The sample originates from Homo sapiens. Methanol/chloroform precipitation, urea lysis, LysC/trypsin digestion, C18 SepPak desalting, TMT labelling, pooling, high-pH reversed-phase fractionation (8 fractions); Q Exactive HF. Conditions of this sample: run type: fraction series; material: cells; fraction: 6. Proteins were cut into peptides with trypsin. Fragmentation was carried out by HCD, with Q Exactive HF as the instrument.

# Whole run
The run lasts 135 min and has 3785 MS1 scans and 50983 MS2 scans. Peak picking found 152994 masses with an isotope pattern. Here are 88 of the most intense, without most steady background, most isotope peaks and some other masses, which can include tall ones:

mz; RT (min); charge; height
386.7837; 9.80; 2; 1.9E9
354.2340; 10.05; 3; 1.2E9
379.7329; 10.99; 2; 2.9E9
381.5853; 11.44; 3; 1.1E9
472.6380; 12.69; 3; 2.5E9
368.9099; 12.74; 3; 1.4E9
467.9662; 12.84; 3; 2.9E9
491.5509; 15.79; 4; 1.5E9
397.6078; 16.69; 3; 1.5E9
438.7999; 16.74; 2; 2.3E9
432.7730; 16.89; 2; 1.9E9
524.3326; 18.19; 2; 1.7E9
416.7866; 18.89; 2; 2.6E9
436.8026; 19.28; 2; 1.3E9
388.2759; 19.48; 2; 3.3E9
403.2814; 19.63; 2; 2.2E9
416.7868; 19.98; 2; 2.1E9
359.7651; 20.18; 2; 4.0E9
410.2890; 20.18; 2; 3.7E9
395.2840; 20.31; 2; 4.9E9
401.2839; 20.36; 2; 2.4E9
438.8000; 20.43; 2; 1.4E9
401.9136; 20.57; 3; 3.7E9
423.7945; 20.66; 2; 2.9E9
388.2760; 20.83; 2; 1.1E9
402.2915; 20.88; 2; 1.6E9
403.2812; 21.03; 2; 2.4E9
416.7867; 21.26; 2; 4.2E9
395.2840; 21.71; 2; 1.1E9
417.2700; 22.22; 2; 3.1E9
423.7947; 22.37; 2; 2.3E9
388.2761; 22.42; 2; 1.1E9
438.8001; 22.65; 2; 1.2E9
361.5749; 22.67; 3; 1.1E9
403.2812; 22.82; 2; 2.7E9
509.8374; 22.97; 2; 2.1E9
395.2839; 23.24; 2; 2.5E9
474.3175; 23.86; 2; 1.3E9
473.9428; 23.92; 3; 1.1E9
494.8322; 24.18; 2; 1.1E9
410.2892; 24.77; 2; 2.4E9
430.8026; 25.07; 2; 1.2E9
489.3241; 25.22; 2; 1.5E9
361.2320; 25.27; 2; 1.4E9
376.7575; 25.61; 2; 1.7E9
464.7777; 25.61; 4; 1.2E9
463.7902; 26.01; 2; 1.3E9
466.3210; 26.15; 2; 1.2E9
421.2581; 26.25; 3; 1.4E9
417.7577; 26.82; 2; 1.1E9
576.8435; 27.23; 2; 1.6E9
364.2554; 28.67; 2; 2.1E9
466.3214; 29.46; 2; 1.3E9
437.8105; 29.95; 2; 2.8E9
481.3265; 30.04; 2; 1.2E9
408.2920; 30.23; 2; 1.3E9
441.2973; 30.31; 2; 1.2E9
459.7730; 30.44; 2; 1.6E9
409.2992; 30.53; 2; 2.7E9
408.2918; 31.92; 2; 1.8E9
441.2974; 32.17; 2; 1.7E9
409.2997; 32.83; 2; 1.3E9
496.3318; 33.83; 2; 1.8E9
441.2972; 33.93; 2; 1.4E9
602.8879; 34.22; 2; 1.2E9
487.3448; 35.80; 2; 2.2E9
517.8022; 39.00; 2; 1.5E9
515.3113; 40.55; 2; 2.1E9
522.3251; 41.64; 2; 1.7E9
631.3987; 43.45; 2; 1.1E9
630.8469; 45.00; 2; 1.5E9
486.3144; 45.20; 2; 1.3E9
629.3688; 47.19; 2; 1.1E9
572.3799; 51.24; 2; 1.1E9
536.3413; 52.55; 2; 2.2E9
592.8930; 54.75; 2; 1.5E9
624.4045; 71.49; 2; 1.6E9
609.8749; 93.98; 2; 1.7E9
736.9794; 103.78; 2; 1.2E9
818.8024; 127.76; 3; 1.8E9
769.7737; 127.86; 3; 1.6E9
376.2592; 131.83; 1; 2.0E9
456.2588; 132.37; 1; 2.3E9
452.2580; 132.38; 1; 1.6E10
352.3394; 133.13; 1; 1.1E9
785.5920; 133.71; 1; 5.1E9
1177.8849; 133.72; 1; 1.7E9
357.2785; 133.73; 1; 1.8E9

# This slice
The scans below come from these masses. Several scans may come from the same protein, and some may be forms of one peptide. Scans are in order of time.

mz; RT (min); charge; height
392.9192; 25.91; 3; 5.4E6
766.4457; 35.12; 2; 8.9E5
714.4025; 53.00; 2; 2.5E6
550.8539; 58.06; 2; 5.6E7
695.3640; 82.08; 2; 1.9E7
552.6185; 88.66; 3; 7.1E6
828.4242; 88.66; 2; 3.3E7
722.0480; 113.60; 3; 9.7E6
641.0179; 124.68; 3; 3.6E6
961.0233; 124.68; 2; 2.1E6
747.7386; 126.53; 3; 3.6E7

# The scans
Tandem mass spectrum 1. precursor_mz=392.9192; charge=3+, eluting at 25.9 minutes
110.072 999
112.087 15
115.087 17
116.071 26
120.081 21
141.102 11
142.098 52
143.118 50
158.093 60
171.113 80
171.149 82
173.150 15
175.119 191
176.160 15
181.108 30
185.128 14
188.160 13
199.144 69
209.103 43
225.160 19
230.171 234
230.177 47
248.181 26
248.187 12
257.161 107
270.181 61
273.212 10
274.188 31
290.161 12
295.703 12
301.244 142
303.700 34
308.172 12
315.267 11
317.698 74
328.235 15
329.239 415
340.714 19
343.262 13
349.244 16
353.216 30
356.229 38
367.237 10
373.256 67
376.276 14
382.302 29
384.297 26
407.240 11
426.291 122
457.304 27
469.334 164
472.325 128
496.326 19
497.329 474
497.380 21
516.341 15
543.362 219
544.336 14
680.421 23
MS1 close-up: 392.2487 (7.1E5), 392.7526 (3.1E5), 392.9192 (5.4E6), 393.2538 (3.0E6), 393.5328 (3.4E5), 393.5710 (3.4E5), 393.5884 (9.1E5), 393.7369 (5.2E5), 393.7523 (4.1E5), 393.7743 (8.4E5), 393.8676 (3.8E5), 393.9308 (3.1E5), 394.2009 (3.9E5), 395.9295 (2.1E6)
Potential peptides:
* (tmt)-VPAHAVVVR [0.99]
Protein: Melanotransferrin (MELTF, P08582)
Peak identities:
ion	m/z
imm H	110.072
imm R-NH3	112.087
internal-AV-CO	143.118
y1-NH3	158.093
internal-AV	171.113
internal-VV-CO	171.149
y1	175.119
internal-AH-CO	181.108
internal-VV	199.144
internal-AH	209.103
cleaved tag	230.171
y2-NH3	257.161
internal-AVV	270.181
y2	274.188
a1	301.244
internal-HAV	308.172
b4++	317.698
b1	329.239
y6++	340.714
b5++	353.216
y3-NH3	356.229
y3	373.256
internal-HAVV	407.240
b2	426.291
a3	469.334
y4	472.325
b3	497.329
y5	543.362
y6	680.421

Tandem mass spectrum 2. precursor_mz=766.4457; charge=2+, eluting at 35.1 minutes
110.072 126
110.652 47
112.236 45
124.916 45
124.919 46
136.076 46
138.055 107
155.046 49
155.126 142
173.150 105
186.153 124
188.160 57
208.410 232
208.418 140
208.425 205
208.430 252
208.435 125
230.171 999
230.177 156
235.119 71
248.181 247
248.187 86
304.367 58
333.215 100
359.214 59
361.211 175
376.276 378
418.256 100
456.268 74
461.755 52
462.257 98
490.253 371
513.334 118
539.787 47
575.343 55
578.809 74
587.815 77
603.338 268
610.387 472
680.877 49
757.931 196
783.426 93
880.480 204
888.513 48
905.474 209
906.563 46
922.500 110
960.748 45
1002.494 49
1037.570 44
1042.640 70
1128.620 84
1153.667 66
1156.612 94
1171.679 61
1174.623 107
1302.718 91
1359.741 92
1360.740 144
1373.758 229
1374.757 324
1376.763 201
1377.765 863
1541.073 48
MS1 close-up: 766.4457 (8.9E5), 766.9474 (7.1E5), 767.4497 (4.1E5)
Potential peptides:
* (tmt)-MEIYRPHK(tmt) [0.99]
Protein: Histone deacetylase 2 (HDAC2, Q92769) (or a close relative)
Peak identities:
ion	m/z
imm H	110.072
imm Y	136.076
cleaved tag	230.171
a1	333.215
b1	361.211
y1	376.276
b5++	461.755
a2	462.257
b2	490.253
y2	513.334
a3	575.343
b7++	578.809
b3	603.338
y3	610.387
p-NH3++	757.931
b5-NH3	905.474
b5	922.500
y6	1042.640
a7	1128.620
y7-H2O	1153.667
b7	1156.612
y7	1171.679

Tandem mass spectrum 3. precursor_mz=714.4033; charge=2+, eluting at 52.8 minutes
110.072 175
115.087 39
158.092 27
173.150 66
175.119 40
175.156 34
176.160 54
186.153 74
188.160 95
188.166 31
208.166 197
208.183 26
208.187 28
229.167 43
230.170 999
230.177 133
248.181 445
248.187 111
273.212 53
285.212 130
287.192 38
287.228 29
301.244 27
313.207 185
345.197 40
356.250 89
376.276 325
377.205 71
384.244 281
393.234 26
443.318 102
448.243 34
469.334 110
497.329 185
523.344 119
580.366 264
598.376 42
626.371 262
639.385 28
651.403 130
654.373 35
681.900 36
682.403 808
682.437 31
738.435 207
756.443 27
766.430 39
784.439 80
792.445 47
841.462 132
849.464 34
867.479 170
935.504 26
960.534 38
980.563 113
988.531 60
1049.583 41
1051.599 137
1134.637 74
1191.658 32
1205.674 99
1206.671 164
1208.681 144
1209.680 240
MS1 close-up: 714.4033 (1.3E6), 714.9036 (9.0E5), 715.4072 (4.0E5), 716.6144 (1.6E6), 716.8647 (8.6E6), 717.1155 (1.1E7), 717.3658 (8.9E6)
Potential peptides:
* (tmt)-M(ox)AIESAGFK(tmt) [0.99]
Protein: Calpain-1 catalytic subunit (CAPN1, P07384)
Peak identities:
ion	m/z
cleaved tag	230.170
y1	376.276
b1	377.205
b2-CH4SO	384.244
b2	448.243
b3-CH4SO	497.329
y2	523.344
y3	580.366
b4-CH4SO	626.371
y4	651.403
p-CH4SO++	682.403
y5	738.435
b6-CH4SO	784.439
b7-CH4SO	841.462
y6-H2O	849.464
y6	867.479
y7	980.563
b8-CH4SO	988.531
y8	1051.599

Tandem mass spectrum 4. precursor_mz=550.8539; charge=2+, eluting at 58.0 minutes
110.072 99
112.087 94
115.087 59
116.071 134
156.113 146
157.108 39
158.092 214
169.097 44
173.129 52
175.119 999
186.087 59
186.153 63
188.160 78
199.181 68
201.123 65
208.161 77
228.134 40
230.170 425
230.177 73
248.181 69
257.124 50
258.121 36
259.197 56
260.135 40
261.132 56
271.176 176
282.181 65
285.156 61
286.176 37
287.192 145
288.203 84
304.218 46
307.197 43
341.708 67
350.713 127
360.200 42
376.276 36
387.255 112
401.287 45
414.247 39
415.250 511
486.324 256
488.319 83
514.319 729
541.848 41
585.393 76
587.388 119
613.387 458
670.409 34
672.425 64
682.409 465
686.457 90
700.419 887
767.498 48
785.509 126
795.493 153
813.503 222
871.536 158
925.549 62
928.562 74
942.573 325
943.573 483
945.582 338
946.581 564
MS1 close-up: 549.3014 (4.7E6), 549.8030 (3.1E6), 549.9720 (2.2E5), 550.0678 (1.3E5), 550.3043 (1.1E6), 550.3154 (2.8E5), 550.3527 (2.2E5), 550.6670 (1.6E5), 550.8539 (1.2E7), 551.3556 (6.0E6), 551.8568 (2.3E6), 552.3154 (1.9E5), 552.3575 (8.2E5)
Potential peptides:
* (tmt)-GQVVSLIR [0.99]
Protein: Calpain-1 catalytic subunit (CAPN1, P07384)
Peak identities:
ion	m/z
imm R-NH3	112.087
y1-H2O	157.108
y1-NH3	158.092
internal-SL-CO	173.129
y1	175.119
internal-SL	201.123
internal-QV	228.134
cleaved tag	230.170
a1	259.197
y2-NH3	271.176
internal-VVS	286.176
b1	287.192
y2	288.203
a2	387.255
y3	401.287
b2	415.250
a3	486.324
y4	488.319
b3	514.319
p-H2O++	541.848
a4	585.393
y5	587.388
b4	613.387
a5	672.425
b5-H2O	682.409
y6	686.457
b5	700.419
a6	785.509
b6-H2O	795.493
b6	813.503

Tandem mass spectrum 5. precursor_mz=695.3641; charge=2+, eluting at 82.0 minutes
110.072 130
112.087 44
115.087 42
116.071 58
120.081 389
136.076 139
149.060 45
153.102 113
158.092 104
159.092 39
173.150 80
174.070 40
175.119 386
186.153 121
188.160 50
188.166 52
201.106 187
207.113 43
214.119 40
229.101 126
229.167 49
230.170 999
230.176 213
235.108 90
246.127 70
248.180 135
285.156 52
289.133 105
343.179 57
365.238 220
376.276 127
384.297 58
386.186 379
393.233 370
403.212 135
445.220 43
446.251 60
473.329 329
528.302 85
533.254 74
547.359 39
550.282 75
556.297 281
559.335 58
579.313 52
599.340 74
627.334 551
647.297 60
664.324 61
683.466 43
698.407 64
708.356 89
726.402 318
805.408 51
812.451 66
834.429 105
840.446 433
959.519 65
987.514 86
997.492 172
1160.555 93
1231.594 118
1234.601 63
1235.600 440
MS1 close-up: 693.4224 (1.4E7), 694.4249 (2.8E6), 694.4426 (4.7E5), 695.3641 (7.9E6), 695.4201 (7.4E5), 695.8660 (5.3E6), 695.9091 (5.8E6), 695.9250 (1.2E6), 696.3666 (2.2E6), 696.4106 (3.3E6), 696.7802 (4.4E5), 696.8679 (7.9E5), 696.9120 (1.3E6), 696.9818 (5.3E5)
Potential peptides:
* (tmt)-YYAVNFPMR [0.99]
Protein: Histone deacetylase 2 (HDAC2, Q92769)
Peak identities:
ion	m/z
imm R-NH3	112.087
imm F	120.081
imm Y	136.076
y1-NH3	158.092
y1	175.119
internal-PM-CO	201.106
internal-YA-CO	207.113
internal-VN	214.119
internal-PM	229.101
cleaved tag	230.170
internal-YA	235.108
internal-AVN	285.156
y2-NH3	289.133
a1	365.238
y3-NH3	386.186
b1	393.233
y3	403.212
a2	528.302
y4-NH3	533.254
y4	550.282
b2	556.297
a3	599.340
b3	627.334
y5-NH3	647.297
y5	664.324
a4	698.407
b4	726.402
a5	812.451
y7	834.429
b5	840.446
a6	959.519
b6	987.514
y8	997.492

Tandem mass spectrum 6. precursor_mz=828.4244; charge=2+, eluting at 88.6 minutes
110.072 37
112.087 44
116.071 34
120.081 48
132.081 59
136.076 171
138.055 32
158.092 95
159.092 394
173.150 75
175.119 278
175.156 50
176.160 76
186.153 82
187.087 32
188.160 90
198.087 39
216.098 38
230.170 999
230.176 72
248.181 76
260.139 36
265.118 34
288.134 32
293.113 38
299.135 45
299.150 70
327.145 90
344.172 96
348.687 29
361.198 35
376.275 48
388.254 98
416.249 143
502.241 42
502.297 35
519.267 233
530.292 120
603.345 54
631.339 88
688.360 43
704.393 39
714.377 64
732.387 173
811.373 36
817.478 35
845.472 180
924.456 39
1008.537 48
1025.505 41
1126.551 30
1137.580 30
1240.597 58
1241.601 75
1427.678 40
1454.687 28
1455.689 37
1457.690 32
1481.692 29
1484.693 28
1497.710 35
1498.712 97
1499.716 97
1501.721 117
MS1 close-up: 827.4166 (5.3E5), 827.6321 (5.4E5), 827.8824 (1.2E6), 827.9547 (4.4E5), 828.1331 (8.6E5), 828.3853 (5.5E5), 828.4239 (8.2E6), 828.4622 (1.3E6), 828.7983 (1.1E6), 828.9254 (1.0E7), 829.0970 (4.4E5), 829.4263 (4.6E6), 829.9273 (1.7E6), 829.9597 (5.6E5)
Potential peptides:
* (tmt)-WNTTLYEGTWR [0.99]
Protein: Calpain-1 catalytic subunit (CAPN1, P07384)
Peak identities:
ion	m/z
imm R-NH3	112.087
imm Y	136.076
y1-NH3	158.092
imm W	159.092
y1	175.119
internal-NT-H2O	198.087
internal-NT	216.098
cleaved tag	230.170
internal-TW-CO	260.139
internal-YE-CO	265.118
internal-TW	288.134
internal-YE	293.113
y2-NH3	344.172
y2	361.198
a1	388.254
b1	416.249
y4-NH3	502.241
a2	502.297
y4	519.267
b2	530.292
a3	603.345
b3	631.339
a4	704.393
b4-H2O	714.377
b4	732.387
y6	811.373
a5	817.478
b5	845.472
y7	924.456
b6	1008.537
y8	1025.505
y9	1126.551
b7	1137.580
y10	1240.597
y10 iso1	1241.601

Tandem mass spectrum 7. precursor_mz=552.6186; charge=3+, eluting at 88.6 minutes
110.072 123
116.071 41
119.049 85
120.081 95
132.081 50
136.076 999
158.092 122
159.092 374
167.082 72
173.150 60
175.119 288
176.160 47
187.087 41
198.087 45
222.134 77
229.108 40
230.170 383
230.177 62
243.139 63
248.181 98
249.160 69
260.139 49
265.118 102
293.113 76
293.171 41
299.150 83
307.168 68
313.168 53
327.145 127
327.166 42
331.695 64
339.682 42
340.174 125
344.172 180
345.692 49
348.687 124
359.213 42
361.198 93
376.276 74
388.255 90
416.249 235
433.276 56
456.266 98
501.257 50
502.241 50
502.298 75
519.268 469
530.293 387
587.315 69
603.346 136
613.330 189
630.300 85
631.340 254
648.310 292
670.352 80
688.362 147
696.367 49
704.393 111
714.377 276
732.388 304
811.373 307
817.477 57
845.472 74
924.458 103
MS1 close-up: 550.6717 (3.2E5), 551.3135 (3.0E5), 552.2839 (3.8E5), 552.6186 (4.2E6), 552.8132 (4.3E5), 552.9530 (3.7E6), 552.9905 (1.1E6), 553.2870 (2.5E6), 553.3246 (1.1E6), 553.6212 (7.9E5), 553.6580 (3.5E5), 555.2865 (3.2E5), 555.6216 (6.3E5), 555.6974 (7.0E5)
Same neutral mass as scan 6, in a different charge state and at about the same time. The peaks in common include scan 6's b3, b4, b5, y1, y2, y4, y6 and y7.
Potential peptides:
* (tmt)-WNTTLYEGTWR [0.99]
Protein: Calpain-1 catalytic subunit (CAPN1, P07384)
Peak identities:
ion	m/z
imm Y	136.076
y1-NH3	158.092
imm W	159.092
y1	175.119
cleaved tag	230.170
y4++	260.139
internal-YE-CO	265.118
internal-YE	293.113
y2-NH3	344.172
y2	361.198
a1	388.255
b1	416.249
y4-H2O	501.257
y4-NH3	502.241
a2	502.298
y4	519.268
b2	530.293
a3	603.346
b3-H2O	613.330
y5-H2O	630.300
b3	631.340
y5	648.310
a4	704.393
b4-H2O	714.377
b4	732.388
y6	811.373
a5	817.477
b5	845.472
y7	924.458

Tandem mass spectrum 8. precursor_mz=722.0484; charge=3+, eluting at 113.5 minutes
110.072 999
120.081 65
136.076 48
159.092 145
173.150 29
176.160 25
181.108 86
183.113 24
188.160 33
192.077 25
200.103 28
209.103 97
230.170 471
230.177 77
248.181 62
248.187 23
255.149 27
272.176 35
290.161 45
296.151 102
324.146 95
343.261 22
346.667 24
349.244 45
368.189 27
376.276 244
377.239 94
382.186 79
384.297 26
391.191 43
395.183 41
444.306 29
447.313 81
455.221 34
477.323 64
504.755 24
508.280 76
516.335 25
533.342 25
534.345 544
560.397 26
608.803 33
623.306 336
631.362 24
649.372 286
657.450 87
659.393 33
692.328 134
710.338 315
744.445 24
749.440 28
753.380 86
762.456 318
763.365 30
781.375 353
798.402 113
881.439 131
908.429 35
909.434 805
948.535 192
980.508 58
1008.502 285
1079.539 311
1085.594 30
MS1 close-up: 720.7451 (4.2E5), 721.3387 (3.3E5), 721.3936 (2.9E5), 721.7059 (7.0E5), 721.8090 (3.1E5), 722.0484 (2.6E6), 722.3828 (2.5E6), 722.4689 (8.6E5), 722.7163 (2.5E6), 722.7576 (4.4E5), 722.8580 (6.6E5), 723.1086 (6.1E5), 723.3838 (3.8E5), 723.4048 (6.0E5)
Potential peptides:
* (tmt)-FMDSAQVAHWLDGTK(tmt) [0.99]
Protein: Isoform 2 of Band 4.1-like protein 5 (EPB41L5, Q9HCM4-2) (or a close relative)
Peak identities:
ion	m/z
imm H	110.072
imm F	120.081
imm W	159.092
internal-AH-CO	181.108
internal-AQ	200.103
internal-AH	209.103
cleaved tag	230.170
internal-HW-CO	296.151
internal-HW	324.146
a1	349.244
y1	376.276
b1	377.239
internal-AHW	395.183
y2	477.323
b2	508.280
y3-H2O	516.335
y3	534.345
b9++	608.803
b3	623.306
y4-H2O	631.362
y4	649.372
b4-H2O	692.328
b4	710.338
y5-H2O	744.445
a5	753.380
y5	762.456
b5-H2O	763.365
b5	781.375
a6	881.439
b6	909.434
y6	948.535
a7	980.508
b7	1008.502
b8	1079.539
y7	1085.594

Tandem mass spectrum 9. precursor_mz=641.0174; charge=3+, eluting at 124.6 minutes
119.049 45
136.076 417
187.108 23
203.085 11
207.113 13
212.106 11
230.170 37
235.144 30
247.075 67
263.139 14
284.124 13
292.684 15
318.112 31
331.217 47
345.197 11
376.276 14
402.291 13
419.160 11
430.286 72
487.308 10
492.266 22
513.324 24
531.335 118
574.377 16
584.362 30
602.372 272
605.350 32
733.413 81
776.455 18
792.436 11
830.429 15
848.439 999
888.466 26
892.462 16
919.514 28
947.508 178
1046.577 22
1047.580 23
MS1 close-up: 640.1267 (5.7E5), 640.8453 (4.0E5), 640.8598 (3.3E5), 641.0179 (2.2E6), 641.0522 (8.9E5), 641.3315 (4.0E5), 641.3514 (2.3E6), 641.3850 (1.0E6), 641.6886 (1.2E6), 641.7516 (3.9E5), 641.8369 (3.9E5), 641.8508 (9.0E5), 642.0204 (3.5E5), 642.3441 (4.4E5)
Potential peptides:
* (tmt)-DFLPADIQAQFAISR [0.90]
Protein: Sorting nexin-8 (SNX8, Q9Y5X2)
Peak identities:
ion	m/z
cleaved tag	230.170
b1	345.197
b2	492.266
b3	605.350
y7	792.436
b6	888.466

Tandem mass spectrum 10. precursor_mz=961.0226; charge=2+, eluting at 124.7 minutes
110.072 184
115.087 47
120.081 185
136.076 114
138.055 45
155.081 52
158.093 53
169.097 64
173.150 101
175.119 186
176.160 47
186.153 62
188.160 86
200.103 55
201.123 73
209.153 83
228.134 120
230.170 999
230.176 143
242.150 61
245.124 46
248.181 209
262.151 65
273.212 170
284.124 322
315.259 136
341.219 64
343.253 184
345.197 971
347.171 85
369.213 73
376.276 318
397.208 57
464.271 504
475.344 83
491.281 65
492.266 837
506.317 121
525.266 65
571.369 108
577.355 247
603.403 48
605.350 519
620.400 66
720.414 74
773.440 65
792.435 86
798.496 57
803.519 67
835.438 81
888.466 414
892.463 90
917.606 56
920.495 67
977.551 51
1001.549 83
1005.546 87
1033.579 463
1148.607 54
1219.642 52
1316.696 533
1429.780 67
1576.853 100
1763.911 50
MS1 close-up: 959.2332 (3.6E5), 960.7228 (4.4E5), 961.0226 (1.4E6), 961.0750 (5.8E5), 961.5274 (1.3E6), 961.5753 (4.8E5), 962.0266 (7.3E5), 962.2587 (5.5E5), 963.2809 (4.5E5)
The same neutral mass as scan 9, at another charge and at about the same time. Shared peaks include scan 9's b1, b2, b3, b6 and y7.
Potential peptides:
* (tmt)-DFLPADIQAQFAISR [0.99]
Protein: Sorting nexin-8 (SNX8, Q9Y5X2)
Peak identities:
ion	m/z
imm F	120.081
y1-NH3	158.093
internal-PA	169.097
y1	175.119
internal-QA	200.103
internal-IS	201.123
cleaved tag	230.170
internal-IQ	242.150
y2-NH3	245.124
y2	262.151
internal-PAD	284.124
b1	345.197
internal-AQF	347.171
internal-LPAD	397.208
a2	464.271
b2	492.266
internal-PADIQ	525.266
a3	577.355
b3	605.350
b5	773.440
y7	792.435
b6	888.466
y8	920.495
b7	1001.549
y9	1033.579
y10	1148.607
y11	1219.642
y12	1316.696
y13	1429.780
y14	1576.853

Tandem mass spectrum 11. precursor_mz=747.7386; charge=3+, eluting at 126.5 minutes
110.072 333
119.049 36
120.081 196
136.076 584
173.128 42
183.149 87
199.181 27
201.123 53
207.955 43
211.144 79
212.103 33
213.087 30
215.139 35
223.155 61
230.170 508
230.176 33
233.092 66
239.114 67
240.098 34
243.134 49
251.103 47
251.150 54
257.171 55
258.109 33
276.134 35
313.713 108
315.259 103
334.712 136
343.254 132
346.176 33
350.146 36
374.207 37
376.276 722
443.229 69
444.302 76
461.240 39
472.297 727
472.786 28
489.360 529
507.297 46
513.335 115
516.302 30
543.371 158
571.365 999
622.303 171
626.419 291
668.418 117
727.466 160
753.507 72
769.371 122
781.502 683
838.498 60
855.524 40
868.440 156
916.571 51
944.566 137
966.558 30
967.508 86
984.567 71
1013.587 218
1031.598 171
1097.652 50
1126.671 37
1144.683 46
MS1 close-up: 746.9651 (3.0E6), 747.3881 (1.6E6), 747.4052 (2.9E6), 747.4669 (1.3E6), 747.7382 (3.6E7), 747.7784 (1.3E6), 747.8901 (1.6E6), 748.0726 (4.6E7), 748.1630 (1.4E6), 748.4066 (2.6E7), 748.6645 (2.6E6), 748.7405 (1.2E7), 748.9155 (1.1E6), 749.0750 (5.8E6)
Potential peptides:
* (tmt)-YNDFVVFQEMLLHK(tmt) [0.90]
Protein: Sorting nexin-8 (SNX8, Q9Y5X2)
Peak identities:
ion	m/z
imm H	110.072
imm F	120.081
imm Y	136.076
cleaved tag	230.170
y2++	257.171
y3++	313.713
y1	376.276
internal-DFVV	461.240
y2	513.335
b3	622.303
y3	626.419
b4	769.371
b5	868.440
b6	967.508

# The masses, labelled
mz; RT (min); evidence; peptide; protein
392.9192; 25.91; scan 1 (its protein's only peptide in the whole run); (tmt)-VPAHAVVVR; MELTF (rests on one peptide)
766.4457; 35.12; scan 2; (tmt)-MEIYRPHK(tmt); HDAC2 (or a close relative)
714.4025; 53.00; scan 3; (tmt)-M(ox)AIESAGFK(tmt); CAPN1
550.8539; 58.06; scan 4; (tmt)-GQVVSLIR; CAPN1
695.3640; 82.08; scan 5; (tmt)-YYAVNFPMR; HDAC2
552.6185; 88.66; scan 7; (tmt)-WNTTLYEGTWR; CAPN1
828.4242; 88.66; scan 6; (tmt)-WNTTLYEGTWR; CAPN1
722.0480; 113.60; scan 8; (tmt)-FMDSAQVAHWLDGTK(tmt); EPB41L5 (or a close relative)
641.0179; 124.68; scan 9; (tmt)-DFLPADIQAQFAISR; SNX8
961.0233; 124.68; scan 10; (tmt)-DFLPADIQAQFAISR; SNX8
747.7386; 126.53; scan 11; (tmt)-YNDFVVFQEMLLHK(tmt); SNX8

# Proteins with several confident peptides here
- Scans 2 and 5: 2 peptides of Histone deacetylase 2 (HDAC2, Q92769). These scans cover residues 52-59 and 222-230 of its 488 residues. 1 of the peptides could also come from a close relative.
- Scans 3, 4, 6 and 7: 3 peptides of Calpain-1 catalytic subunit (CAPN1, P07384). These scans cover residues 286-293, 366-376 and 642-650 of its 714 residues.
- Scans 9, 10 and 11: 2 peptides of Sorting nexin-8 (SNX8, Q9Y5X2). These scans cover residues 110-123 and 208-222 of its 465 residues.